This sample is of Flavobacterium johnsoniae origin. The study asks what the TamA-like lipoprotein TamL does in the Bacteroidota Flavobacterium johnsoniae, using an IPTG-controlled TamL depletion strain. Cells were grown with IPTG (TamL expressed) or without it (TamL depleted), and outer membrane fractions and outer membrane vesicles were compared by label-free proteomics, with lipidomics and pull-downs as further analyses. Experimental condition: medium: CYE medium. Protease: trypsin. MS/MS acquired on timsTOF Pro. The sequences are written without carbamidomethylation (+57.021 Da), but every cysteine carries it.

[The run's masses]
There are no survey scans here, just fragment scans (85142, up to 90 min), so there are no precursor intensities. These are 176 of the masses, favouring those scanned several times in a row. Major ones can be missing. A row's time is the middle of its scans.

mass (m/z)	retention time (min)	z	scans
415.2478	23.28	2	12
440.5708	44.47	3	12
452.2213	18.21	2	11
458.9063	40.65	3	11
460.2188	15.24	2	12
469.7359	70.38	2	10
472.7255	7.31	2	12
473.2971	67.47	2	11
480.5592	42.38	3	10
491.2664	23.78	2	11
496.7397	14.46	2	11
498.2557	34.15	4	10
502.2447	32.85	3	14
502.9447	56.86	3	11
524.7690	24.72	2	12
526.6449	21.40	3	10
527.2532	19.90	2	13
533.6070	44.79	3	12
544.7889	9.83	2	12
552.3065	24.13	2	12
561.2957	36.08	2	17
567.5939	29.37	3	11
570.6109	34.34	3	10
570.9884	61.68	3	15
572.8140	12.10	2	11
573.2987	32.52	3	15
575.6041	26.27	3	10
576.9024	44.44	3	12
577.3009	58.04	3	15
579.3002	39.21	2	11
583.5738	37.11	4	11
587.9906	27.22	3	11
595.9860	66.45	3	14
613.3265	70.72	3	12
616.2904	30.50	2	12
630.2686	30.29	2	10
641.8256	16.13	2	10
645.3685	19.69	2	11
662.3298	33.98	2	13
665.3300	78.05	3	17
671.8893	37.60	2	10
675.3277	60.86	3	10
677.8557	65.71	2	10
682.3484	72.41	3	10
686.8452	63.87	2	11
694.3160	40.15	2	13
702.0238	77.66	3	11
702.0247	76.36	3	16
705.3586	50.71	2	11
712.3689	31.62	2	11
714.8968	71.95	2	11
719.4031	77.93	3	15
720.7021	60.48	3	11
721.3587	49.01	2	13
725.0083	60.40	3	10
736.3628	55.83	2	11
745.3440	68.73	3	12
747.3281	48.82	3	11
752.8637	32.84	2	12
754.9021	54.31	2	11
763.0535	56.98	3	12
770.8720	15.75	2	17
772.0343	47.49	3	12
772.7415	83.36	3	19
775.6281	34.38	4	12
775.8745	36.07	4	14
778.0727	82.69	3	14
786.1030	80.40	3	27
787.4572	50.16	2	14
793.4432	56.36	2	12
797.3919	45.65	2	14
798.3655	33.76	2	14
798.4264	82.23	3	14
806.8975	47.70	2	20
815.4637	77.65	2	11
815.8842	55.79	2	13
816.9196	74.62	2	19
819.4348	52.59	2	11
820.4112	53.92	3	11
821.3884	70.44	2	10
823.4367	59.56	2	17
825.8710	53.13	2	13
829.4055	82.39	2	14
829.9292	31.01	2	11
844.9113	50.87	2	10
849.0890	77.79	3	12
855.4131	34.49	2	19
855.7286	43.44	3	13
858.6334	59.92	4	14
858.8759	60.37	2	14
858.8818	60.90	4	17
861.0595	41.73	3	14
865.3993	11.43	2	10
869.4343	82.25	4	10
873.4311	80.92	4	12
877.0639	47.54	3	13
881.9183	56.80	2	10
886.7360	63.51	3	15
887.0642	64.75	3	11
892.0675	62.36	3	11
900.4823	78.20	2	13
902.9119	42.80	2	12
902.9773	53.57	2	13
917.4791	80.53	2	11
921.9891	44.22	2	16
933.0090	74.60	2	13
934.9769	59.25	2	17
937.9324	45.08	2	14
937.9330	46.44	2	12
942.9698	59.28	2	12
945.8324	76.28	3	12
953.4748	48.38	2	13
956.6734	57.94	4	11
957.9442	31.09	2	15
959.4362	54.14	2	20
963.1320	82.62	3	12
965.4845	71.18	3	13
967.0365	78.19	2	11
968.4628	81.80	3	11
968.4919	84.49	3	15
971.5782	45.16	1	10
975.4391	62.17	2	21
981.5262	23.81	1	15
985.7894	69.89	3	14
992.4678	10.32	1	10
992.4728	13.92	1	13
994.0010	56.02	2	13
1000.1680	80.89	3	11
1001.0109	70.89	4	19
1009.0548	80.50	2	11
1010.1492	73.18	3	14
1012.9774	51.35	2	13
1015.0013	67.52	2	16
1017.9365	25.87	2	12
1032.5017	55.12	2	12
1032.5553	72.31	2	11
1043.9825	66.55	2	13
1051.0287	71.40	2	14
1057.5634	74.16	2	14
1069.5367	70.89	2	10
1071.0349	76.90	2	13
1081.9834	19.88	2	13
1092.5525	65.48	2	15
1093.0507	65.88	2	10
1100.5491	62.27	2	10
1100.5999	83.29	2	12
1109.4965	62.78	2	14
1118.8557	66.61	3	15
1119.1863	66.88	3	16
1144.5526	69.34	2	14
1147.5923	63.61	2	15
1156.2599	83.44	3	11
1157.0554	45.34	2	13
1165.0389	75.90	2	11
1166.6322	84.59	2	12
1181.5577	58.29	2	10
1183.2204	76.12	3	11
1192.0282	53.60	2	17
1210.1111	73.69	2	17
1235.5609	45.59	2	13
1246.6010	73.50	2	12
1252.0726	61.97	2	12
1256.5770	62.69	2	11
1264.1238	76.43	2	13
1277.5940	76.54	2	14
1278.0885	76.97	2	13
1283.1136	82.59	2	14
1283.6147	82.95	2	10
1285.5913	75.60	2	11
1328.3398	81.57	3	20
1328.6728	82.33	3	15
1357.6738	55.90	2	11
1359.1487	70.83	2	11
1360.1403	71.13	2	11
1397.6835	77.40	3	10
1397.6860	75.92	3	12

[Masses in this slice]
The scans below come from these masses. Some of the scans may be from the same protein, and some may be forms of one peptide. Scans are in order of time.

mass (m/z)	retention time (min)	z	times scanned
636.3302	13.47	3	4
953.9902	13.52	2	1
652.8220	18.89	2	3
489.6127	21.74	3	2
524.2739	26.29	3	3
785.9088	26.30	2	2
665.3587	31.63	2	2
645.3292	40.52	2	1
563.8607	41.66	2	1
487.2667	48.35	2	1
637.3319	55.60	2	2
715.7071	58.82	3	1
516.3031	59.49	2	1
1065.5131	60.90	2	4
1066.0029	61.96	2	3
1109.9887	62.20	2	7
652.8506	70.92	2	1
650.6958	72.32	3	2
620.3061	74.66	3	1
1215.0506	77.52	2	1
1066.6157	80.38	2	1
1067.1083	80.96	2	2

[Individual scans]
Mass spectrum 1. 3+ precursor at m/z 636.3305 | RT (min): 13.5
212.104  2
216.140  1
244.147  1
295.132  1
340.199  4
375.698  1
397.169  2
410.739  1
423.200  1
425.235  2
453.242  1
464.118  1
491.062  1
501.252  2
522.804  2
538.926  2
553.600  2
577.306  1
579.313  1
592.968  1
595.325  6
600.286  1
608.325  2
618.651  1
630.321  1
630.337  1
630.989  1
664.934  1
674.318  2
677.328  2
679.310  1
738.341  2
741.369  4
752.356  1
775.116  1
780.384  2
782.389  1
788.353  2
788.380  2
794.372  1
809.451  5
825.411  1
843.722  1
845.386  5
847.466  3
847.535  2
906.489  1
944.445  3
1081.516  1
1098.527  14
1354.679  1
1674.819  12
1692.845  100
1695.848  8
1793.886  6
Possible peptides: {"ITPNKPGTPGVGNNNNANK": 0.99}
From: Translation initiation factor IF-2 (infB, A5FJF9)
Assigned peaks: 1692.845 y_17, 1098.527 y_11, 1674.819 y_17-H2O, 1793.886 y_18, 809.451 b_8, 845.386 y_8, 741.369 y_15++, 340.199 internal PNK, 944.445 y_9, 674.318 y_6, 788.353 y_7, 677.328 y_14++, 522.804 b_11-H2O++, 212.104 internal PN, 608.325 b_13-H2O++, 600.286 y_12++, 423.200 y_8++, 1081.516 y_11-NH3, 906.489 b_9, 630.321 p-H2O+++

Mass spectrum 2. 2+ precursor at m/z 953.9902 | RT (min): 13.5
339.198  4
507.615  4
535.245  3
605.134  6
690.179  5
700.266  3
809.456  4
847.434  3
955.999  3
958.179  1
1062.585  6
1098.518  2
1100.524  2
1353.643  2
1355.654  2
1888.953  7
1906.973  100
Possible peptides: {"ITPNKPGTPGVGNNNNANK": 0.60, "other": 0.40}
From: Translation initiation factor IF-2 (infB, A5FJF9), if the peptide is right
Assigned peaks: 1906.973 p, 1062.585 b_11, 809.456 b_8, 1098.518 y_11, 1353.643 y_14

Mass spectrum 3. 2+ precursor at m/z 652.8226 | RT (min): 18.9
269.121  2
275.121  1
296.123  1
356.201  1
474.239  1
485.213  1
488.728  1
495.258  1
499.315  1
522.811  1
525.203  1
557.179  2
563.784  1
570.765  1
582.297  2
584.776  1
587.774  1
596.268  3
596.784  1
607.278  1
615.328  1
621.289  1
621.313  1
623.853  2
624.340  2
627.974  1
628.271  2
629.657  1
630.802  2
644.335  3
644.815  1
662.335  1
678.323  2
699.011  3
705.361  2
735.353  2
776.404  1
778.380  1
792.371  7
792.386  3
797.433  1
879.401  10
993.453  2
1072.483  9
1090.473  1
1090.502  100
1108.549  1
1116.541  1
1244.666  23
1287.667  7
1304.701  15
Possible peptides: {"ITPNSGGGFNANR": 0.99}
From: Translation initiation factor IF-2 (infB, A5FJF9)
Assigned peaks: 1090.502 y_11, 879.401 y_9, 1072.483 y_11-H2O, 792.371 y_8, 596.268 y_12++, 993.453 y_10, 735.353 y_7, 678.323 y_6, 474.239 y_4, 587.774 y_12-NH3++, 621.313 y_5, 495.258 b_5-H2O

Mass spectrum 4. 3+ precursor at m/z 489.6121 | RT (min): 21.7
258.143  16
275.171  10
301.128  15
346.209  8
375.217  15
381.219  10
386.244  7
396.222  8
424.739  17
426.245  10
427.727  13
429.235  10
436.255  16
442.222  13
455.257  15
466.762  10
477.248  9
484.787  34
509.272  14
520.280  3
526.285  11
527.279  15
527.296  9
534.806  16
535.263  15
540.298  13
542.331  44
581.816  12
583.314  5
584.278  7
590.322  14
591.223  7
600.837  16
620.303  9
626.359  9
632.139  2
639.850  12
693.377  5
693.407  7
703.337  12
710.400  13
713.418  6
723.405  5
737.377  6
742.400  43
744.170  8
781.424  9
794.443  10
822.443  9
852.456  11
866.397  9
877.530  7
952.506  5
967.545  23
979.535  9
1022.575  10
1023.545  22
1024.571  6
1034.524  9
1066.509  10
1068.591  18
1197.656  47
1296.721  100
Possible peptides: {"AVVETPKAEPVAQK": 0.99}
From: Dihydrolipoamide acetyltransferase component of pyruvate dehydrogenase complex (Fjoh_4988, A5F9X8)
Assigned peaks: 1296.721 y_12, 1197.656 y_11, 542.331 y_5, 742.400 y_7, 967.545 y_9, 1068.591 y_10, 258.143 y_2-NH3, 534.806 y_10++, 590.322 y_11-H2O++, 639.850 y_12-H2O++, 526.285 y_10-NH3++, 275.171 y_2, 381.219 b_4-H2O, 429.235 internal VVET, 396.222 internal PVAQ, 346.209 y_3

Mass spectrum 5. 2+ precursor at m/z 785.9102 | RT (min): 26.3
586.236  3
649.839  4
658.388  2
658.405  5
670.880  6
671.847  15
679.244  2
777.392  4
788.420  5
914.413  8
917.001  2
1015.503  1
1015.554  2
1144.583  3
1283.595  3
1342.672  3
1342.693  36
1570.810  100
Possible peptides: {"VEPTEEEVKNQIR": 0.90}
From: Translation initiation factor IF-2 (infB, A5FJF9)
Assigned peaks: 1570.810 p, 1342.693 y_11, 671.847 y_11++, 658.405 y_5, 777.392 p-NH3++, 1283.595 b_11, 586.236 internal PTEEE, 1144.583 y_9, 1015.554 y_8

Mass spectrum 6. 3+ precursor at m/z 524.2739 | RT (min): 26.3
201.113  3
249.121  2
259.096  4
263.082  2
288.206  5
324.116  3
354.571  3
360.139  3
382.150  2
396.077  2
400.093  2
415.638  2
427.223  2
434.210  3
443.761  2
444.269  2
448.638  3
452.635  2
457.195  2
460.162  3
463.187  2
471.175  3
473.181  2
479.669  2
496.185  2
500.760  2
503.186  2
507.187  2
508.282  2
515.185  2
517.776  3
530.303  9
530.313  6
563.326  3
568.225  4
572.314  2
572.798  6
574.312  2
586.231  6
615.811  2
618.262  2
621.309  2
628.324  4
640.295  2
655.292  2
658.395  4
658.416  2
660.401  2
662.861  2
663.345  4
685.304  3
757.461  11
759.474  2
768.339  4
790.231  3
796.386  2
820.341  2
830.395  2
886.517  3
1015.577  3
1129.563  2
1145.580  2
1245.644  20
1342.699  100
Possible peptides: {"VEPTEEEVKNQIR": 0.99}
From: Translation initiation factor IF-2 (infB, A5FJF9)
Assigned peaks: 1342.699 y_11, 1245.644 y_10, 757.461 y_6, 530.303 y_4, 572.798 y_9++, 288.206 y_2, 658.395 y_5, 663.345 y_11-NH3++, 886.517 y_7, 360.139 internal TEE, 685.304 b_6, 443.761 y_7++, 427.223 b_4, 457.195 internal EPTE, 508.282 y_8++

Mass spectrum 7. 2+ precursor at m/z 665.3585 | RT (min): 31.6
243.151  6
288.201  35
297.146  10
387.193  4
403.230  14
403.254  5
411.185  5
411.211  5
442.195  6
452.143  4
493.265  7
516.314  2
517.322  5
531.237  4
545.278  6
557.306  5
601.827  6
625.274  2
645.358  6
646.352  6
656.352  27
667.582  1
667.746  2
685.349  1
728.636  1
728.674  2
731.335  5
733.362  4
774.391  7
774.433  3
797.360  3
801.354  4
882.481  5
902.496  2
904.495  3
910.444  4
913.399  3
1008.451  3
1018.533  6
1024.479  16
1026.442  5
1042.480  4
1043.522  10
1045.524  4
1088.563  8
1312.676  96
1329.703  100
Possible peptides: {"QLADKEEIDIR": 0.99}
From: Translation initiation factor IF-2 (infB, A5FJF9)
Assigned peaks: 1329.703 p, 288.201 y_2, 656.352 p-H2O++, 1024.479 b_9-H2O, 403.230 y_3, 1088.563 y_9, 774.391 y_6, 645.358 y_5, 411.185 b_4-NH3, 910.444 b_8-NH3, 797.360 b_7-NH3, 902.496 y_7, 516.314 y_4, 685.349 b_6

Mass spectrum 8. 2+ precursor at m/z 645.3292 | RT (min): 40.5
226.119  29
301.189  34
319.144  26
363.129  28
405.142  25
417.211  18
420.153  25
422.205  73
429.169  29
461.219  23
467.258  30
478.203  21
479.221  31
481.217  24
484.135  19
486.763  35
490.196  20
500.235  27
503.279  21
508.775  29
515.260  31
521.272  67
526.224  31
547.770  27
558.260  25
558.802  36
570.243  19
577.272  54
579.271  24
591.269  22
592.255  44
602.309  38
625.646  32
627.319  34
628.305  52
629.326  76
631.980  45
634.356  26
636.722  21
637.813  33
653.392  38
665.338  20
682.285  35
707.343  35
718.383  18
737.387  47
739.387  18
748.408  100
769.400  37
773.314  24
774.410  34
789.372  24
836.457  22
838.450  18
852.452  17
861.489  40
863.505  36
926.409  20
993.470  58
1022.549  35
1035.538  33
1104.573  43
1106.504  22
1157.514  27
Possible peptides: {"NADQLNLVGM[Oxidation]AK": 0.99}
From: Dihydrolipoamide acetyltransferase component of pyruvate dehydrogenase complex (Fjoh_4988, A5F9X8)
Assigned peaks: 748.408 y_7, 422.205 y_4, 521.272 y_5, 1104.573 y_10, 861.489 y_8, 486.763 y_9-NH3++, 429.169 b_4, 634.356 y_6

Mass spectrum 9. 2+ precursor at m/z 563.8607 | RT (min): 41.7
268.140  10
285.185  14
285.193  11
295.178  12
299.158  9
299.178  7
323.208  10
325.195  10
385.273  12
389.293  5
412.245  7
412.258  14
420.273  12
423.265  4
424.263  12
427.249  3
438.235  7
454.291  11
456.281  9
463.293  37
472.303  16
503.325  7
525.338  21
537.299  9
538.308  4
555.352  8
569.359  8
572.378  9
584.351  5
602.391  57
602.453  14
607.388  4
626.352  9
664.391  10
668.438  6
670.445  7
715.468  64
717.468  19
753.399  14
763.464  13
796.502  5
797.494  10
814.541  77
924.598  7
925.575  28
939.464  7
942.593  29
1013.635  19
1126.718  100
Possible peptides: {"LAQVIVDKIK": 0.99}
From: D-3-phosphoglycerate dehydrogenase (SAMN05444388_10830, A0A1M5R7Q5)
Assigned peaks: 1126.718 p, 814.541 y_7, 715.468 y_6, 602.391 y_5, 463.293 y_8-NH3++, 942.593 y_8, 925.575 y_8-NH3, 525.338 b_5, 1013.635 y_9, 412.258 b_4, 295.178 b_3-H2O, 285.193 a_3, 456.281 internal IVDK, 555.352 p-NH3++, 924.598 y_8-H2O, 503.325 y_4, 607.388 b_6-NH3

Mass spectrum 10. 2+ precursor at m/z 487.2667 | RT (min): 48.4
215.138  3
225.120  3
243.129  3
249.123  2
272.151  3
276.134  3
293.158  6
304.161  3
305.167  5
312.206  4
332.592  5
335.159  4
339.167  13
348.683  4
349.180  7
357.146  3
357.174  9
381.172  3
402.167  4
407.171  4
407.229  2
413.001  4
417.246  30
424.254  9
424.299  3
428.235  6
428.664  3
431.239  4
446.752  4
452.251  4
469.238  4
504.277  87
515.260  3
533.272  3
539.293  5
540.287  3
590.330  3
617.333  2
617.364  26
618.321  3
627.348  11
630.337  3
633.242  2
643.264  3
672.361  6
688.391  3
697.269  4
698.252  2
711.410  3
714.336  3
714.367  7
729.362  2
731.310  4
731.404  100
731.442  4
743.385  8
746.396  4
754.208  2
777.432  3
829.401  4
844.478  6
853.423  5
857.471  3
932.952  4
Possible peptides: {"ELNISLER": 0.99}
From: Translation initiation factor IF-2 (infB, A5FJF9)
Assigned peaks: 731.404 y_6, 504.277 y_4, 417.246 y_3, 617.364 y_5, 339.167 b_3-H2O, 357.174 b_3, 714.367 y_6-NH3, 844.478 y_7, 452.251 b_4-H2O, 215.138 a_2, 225.120 b_2-H2O, 304.161 y_2

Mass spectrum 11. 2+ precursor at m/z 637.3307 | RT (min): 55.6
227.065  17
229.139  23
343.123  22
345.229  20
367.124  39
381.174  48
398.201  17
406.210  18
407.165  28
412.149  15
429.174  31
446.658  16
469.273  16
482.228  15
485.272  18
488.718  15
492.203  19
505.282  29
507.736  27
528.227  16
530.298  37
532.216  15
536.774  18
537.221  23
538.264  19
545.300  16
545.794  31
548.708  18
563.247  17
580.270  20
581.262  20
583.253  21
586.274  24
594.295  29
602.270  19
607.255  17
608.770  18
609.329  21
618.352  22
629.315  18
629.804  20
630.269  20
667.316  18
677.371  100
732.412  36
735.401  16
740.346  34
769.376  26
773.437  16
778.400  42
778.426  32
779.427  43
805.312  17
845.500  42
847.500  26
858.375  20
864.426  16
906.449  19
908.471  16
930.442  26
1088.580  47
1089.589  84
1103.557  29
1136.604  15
Relative to scan 8, the neutral mass is about 16.00 Da lighter. Shared peaks include scan 8's b_4. Moved by the same mass: scan 8's y_4 to 406.210, y_5 to 505.282, y_6 to 618.352, y_7 to 732.412, y_8 to 845.500.
Possible peptides: {"NADQLNLVGMAK": 0.99}
From: Dihydrolipoamide acetyltransferase component of pyruvate dehydrogenase complex (Fjoh_4988, A5F9X8)
Assigned peaks: 1088.580 y_10, 845.500 y_8, 732.412 y_7, 429.174 b_4, 505.282 y_5, 769.376 b_7, 618.352 y_6, 406.210 y_4, 412.149 b_4-NH3

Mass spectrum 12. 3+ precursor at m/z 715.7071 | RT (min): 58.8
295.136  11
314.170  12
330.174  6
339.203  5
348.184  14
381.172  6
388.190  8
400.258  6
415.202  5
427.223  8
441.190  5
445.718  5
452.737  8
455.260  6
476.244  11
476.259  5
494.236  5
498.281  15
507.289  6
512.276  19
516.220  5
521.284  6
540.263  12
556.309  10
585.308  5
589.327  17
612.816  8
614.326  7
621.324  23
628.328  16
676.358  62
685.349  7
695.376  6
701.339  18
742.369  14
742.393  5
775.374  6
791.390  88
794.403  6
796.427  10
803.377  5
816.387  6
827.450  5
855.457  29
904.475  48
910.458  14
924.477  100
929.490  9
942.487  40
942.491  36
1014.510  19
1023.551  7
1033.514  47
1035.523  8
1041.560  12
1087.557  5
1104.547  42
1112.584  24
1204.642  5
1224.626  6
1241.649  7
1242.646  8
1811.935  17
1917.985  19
Possible peptides: {"NIAKEEGISVAELDSIQGSGK": 0.99}
From: Dihydrolipoamide acetyltransferase component of pyruvate dehydrogenase complex (Fjoh_4988, A5F9X8)
Assigned peaks: 924.477 b_9-H2O, 791.390 y_8, 676.358 y_7, 904.475 y_9, 1033.514 y_10, 1104.547 y_11, 942.491 b_9, 855.457 b_8, 1112.584 b_11, 621.324 b_12++, 512.276 b_10-H2O++, 1917.985 y_19, 589.327 y_6, 348.184 y_4, 742.369 b_7, 314.170 internal AEL, 1041.560 b_10, 476.244 y_5, 556.309 b_5, 1242.646 b_12 M+1, 452.737 y_9++, 612.816 b_12-NH3++, 1023.551 b_10-H2O, 685.349 b_6, 1241.649 b_12, 330.174 y_4-H2O, 1224.626 b_12-NH3, 521.284 b_10++

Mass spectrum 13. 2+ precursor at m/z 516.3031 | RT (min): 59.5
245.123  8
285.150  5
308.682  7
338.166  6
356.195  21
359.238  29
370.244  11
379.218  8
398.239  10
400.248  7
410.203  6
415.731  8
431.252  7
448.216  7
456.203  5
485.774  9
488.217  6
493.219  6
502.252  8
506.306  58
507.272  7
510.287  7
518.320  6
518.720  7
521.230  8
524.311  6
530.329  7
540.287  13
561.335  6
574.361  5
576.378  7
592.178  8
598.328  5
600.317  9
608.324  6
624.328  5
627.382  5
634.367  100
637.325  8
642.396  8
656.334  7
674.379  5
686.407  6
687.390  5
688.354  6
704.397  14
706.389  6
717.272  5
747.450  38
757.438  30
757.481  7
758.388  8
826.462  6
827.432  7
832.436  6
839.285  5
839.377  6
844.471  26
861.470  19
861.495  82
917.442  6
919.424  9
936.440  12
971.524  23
Possible peptides: {"AVNLQFIAR": 0.99}
From: D-3-phosphoglycerate dehydrogenase (SAMN05444388_10830, A0A1M5R7Q5)
Assigned peaks: 634.367 y_5, 861.495 y_7, 506.306 y_4, 747.450 y_6, 359.238 y_3, 844.471 y_7-NH3, 356.195 internal NLQ, 370.244 a_4, 398.239 b_4, 656.334 b_6-NH3, 431.252 y_7++

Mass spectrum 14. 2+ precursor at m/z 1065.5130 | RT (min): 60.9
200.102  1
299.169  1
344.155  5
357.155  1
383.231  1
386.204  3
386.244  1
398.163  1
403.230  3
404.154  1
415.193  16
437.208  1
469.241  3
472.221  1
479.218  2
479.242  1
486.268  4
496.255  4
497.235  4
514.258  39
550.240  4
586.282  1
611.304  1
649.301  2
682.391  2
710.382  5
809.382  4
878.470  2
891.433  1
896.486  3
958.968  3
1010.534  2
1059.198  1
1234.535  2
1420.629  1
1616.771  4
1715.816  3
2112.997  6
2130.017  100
Possible peptides: {"SQQAVPVSVNGGDEIVEMDR": 0.90}
From: Dihydrolipoamide acetyltransferase component of pyruvate dehydrogenase complex (Fjoh_4988, A5F9X8)
Assigned peaks: 2130.017 p, 514.258 b_5, 415.193 b_4, 710.382 b_7, 344.155 b_3, 497.235 b_5-NH3, 486.268 a_5, 1616.771 y_15, 496.255 b_5-H2O, 896.486 b_9, 1715.816 y_16, 878.470 b_9-H2O, 1010.534 b_10, 682.391 a_7, 1234.535 y_11, 649.301 y_5, 891.433 y_7, 383.231 internal VPVS, 611.304 b_6, 404.154 y_3-NH3, 398.163 b_4-NH3, 299.169 internal QAV, 1420.629 y_13

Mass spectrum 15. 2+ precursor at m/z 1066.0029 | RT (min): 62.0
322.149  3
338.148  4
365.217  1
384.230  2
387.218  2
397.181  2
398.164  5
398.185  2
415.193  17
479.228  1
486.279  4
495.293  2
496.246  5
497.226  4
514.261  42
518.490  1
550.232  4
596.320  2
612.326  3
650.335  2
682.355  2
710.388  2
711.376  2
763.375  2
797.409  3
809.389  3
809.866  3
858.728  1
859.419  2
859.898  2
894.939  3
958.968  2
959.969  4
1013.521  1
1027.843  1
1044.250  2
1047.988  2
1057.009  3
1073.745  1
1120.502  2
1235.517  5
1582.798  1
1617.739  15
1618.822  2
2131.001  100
Possible peptides: {"SQQAVPVSVN[Deamidated]GGDEIVEMDR": 0.40, "other": 0.60}
From: Dihydrolipoamide acetyltransferase component of pyruvate dehydrogenase complex (Fjoh_4988, A5F9X8), if the peptide is right
Assigned peaks: 2131.001 p, 514.261 b_5, 415.193 b_4, 1617.739 y_15, 496.246 b_5-H2O, 398.164 b_4-NH3, 1235.517 y_11, 550.232 y_4, 497.226 b_5-NH3, 1057.009 p-H2O++, 809.389 y_15++, 797.409 b_8, 1120.502 y_10, 397.181 b_4-H2O, 710.388 b_7

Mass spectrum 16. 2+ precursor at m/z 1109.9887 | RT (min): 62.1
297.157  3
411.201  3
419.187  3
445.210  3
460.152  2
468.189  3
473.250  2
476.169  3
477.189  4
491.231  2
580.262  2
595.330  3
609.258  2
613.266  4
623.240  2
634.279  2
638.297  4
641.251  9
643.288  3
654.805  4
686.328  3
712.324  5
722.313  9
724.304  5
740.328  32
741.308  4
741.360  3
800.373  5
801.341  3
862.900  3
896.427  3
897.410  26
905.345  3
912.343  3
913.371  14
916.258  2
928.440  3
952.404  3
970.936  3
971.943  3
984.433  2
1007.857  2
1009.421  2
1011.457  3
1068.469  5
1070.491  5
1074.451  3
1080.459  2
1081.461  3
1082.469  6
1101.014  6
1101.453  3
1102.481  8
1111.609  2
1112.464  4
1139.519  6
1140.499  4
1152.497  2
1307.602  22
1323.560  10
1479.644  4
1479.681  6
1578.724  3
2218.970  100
Possible peptides: no confident match

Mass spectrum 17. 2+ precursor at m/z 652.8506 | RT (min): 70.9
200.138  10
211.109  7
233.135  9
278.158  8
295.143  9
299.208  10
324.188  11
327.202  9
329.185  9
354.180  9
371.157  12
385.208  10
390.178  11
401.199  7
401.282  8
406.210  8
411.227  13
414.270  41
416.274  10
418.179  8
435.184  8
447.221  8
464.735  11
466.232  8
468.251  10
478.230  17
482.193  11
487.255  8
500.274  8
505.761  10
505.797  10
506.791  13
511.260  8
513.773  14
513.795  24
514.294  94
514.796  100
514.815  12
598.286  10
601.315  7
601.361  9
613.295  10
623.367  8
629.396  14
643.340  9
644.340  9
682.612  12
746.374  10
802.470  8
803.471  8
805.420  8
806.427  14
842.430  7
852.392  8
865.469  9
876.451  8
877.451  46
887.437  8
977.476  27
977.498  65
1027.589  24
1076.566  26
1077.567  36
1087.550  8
Possible peptides: {"NIVTADLVEAMK via the M+1 peak": 0.99}
From: D-3-phosphoglycerate dehydrogenase (SAMN05444388_10830, A0A1M5R7Q5)
Assigned peaks: 977.498 y_9, 877.451 y_8 M+1, 1077.567 y_10 M+1, 1076.566 y_10, 478.230 y_4, 806.427 y_7 M+1, 411.227 b_4-NH3, 200.138 a_2, 299.208 a_3, 327.202 b_3, 643.340 p-H2O++, 805.420 y_7, 278.158 y_2, 876.451 y_8, 211.109 b_2-NH3

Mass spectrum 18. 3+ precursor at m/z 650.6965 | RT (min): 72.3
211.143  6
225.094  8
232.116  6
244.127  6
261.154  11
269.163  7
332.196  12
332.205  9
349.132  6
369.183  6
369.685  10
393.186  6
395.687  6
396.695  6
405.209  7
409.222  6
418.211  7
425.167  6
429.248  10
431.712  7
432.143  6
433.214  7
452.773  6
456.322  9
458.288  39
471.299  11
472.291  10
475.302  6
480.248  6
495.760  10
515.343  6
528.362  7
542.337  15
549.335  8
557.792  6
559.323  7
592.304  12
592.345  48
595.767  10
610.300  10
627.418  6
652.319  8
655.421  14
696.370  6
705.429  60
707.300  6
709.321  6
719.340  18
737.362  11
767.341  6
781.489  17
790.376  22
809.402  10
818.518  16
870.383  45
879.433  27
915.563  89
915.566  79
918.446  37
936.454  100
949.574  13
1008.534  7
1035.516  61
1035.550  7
Possible peptides: {"EAISHAQAAGVPIIFAINK": 0.90}
From: Translation initiation factor IF-2 (infB, A5FJF9)
Assigned peaks: 936.454 b_10, 915.566 y_8, 1035.516 b_11, 705.429 y_6, 592.345 y_5, 458.288 y_8++, 918.446 b_10-H2O, 879.433 b_9, 818.518 y_7, 542.337 internal PIIFA, 655.421 internal PIIFAI, 332.196 internal IFA, 261.154 y_2, 737.362 b_7, 471.299 internal PIIF, 211.143 internal PI, 244.127 y_2-NH3, 557.792 b_12-H2O++, 369.183 b_7++, 409.222 internal AISH

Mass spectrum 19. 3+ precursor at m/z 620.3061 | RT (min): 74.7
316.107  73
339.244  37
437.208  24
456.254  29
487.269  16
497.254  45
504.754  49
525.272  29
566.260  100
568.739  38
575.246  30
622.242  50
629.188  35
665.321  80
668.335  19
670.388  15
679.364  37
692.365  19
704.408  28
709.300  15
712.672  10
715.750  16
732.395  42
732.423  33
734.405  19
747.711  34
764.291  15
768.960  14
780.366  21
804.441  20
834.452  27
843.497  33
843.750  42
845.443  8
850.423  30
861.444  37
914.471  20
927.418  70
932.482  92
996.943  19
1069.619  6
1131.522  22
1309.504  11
Possible peptides: {"RVAEYLEAFDVERDF": 0.99}
From: Dihydrolipoamide acetyltransferase component of pyruvate dehydrogenase complex (Fjoh_4988, A5F9X8)
Assigned peaks: 566.260 y_4, 932.482 b_8, 665.321 y_5, 927.418 y_7, 732.395 b_6, 861.444 b_7, 456.254 b_4, 704.408 a_6, 437.208 y_3, 780.366 y_6, 914.471 b_8-H2O

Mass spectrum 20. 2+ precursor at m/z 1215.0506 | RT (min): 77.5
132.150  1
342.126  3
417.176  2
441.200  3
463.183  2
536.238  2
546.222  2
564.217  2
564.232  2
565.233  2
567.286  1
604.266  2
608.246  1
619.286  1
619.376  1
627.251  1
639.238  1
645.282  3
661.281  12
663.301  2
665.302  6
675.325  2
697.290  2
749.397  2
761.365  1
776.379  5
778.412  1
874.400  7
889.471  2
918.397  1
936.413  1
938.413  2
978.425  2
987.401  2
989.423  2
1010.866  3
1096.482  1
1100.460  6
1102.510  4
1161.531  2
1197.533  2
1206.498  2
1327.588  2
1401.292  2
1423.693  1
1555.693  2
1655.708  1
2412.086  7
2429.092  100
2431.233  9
Possible peptides: {"GFETEVLCYDILDNVGDENAR": 0.90}
From: D-3-phosphoglycerate dehydrogenase (SAMN05444388_10830, A0A1M5R7Q5)
Assigned peaks: 2429.092 p, 661.281 y_6, 874.400 y_8, 776.379 b_7, 1102.510 y_10, 645.282 b_6-H2O, 417.176 b_4-H2O, 1327.588 b_11, 663.301 b_6, 604.266 y_5, 989.423 y_9, 546.222 b_5-H2O, 564.232 b_5, 1555.693 b_13, 918.397 b_8-H2O, 936.413 b_8

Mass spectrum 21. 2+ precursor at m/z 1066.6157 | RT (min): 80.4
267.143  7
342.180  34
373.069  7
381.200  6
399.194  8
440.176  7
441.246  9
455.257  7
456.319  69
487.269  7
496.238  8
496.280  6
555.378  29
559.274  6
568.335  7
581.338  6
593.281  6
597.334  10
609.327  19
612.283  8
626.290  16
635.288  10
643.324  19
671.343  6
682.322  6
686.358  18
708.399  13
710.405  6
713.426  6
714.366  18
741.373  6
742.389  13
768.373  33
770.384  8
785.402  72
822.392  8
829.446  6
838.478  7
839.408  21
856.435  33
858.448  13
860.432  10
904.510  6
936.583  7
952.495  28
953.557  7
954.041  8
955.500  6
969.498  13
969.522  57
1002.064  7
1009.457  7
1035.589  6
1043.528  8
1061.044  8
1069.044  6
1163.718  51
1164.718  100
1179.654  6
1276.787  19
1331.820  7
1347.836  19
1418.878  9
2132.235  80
Possible peptides: {"NINLGMAAALPNGNLIVPVIK": 0.90}
From: Dihydrolipoamide acetyltransferase component of pyruvate dehydrogenase complex (Fjoh_4988, A5F9X8)
Assigned peaks: 2132.235 p, 785.402 b_8, 456.319 y_4, 969.522 b_10, 1163.718 y_11, 342.180 b_3, 768.373 b_8-NH3, 856.435 b_9, 952.495 b_10-NH3, 839.408 b_9-NH3, 1276.787 y_12, 643.324 b_6, 1347.836 y_13, 714.366 b_7, 626.290 b_6-NH3, 1418.878 y_14, 455.257 b_4

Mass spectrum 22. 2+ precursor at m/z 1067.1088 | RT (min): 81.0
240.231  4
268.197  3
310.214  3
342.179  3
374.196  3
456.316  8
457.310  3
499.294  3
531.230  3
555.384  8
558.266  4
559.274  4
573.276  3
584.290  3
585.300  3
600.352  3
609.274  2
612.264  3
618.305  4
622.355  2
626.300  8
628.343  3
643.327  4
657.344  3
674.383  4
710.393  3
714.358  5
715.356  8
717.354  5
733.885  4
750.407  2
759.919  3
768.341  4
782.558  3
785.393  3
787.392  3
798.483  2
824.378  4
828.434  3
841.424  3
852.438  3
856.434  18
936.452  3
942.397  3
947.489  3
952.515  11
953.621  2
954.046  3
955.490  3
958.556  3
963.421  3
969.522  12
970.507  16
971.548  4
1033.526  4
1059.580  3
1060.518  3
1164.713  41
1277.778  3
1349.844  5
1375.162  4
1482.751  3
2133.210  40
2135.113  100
Possible peptides: {"NINLGMAAALPN[Deamidated]GNLIVPVIK": 0.45, "NINLGMAAALPNGN[Deamidated]LIVPVIK": 0.10, "other": 0.45}
The site of the modification is ambiguous.
From: Dihydrolipoamide acetyltransferase component of pyruvate dehydrogenase complex (Fjoh_4988, A5F9X8), if the peptide is right
Assigned peaks (top candidate): 1164.713 y_11, 2133.210 p, 856.434 b_9, 969.522 b_10, 555.384 y_5, 456.316 y_4, 626.300 b_6-NH3, 714.358 b_7, 643.327 b_6, 785.393 b_8, 1277.778 y_12, 828.434 a_9, 310.214 internal IVP, 342.179 b_3

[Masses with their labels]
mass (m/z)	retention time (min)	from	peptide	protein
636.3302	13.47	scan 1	ITPNKPGTPGVGNNNNANK	infB
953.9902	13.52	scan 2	ITPNKPGTPGVGNNNNANK (uncertain)	infB, if the peptide is right
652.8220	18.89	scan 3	ITPNSGGGFNANR	infB
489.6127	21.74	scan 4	AVVETPKAEPVAQK	Dihydrolipoamide acetyltransferase component of pyruvate dehydrogenase complex (A5F9X8)
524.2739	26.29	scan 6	VEPTEEEVKNQIR	infB
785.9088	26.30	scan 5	VEPTEEEVKNQIR	infB
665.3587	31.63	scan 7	QLADKEEIDIR	infB
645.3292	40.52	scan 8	NADQLNLVGM[Oxidation]AK	Dihydrolipoamide acetyltransferase component of pyruvate dehydrogenase complex (A5F9X8)
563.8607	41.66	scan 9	LAQVIVDKIK	D-3-phosphoglycerate dehydrogenase (A0A1M5R7Q5)
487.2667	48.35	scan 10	ELNISLER	infB
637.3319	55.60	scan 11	NADQLNLVGMAK	Dihydrolipoamide acetyltransferase component of pyruvate dehydrogenase complex (A5F9X8)
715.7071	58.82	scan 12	NIAKEEGISVAELDSIQGSGK	Dihydrolipoamide acetyltransferase component of pyruvate dehydrogenase complex (A5F9X8)
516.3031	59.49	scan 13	AVNLQFIAR	D-3-phosphoglycerate dehydrogenase (A0A1M5R7Q5)
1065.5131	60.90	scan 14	SQQAVPVSVNGGDEIVEMDR	Dihydrolipoamide acetyltransferase component of pyruvate dehydrogenase complex (A5F9X8)
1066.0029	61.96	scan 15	SQQAVPVSVN[Deamidated]GGDEIVEMDR (only a guess)	Dihydrolipoamide acetyltransferase component of pyruvate dehydrogenase complex (A5F9X8), if the peptide is right
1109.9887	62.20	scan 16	unlabelled	-
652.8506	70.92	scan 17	NIVTADLVEAMK via the M+1 peak	D-3-phosphoglycerate dehydrogenase (A0A1M5R7Q5)
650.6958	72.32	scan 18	EAISHAQAAGVPIIFAINK	infB
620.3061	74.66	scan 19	RVAEYLEAFDVERDF	Dihydrolipoamide acetyltransferase component of pyruvate dehydrogenase complex (A5F9X8)
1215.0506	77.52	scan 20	GFETEVLCYDILDNVGDENAR	D-3-phosphoglycerate dehydrogenase (A0A1M5R7Q5)
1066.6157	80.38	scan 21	NINLGMAAALPNGNLIVPVIK	Dihydrolipoamide acetyltransferase component of pyruvate dehydrogenase complex (A5F9X8)
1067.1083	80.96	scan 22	NINLGMAAALPN[Deamidated]GNLIVPVIK (only a guess)	Dihydrolipoamide acetyltransferase component of pyruvate dehydrogenase complex (A5F9X8), if the peptide is right

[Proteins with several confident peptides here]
- Scans 1, 3, 5, 6, 7, 10 and 18: 6 peptides of Translation initiation factor IF-2 (infB, A5FJF9). These scans cover residues 15-22, 240-258, 290-302, 320-332, 547-565 and 822-832 of its 956 residues. Scan 2 may belong here too.
- Scans 4, 8, 11, 12, 14, 19 and 21: 6 peptides of Dihydrolipoamide acetyltransferase component of pyruvate dehydrogenase complex (Fjoh_4988, A5F9X8). These scans cover residues 132-152, 192-225, 308-340 and 437-451 of its 451 residues. Scans 15 and 22 may belong here too.
- Scans 9, 13, 17 and 20: 4 peptides of D-3-phosphoglycerate dehydrogenase (SAMN05444388_10830, A0A1M5R7Q5). These scans cover residues 63-71, 162-182, 232-243 and 301-310 of its 314 residues.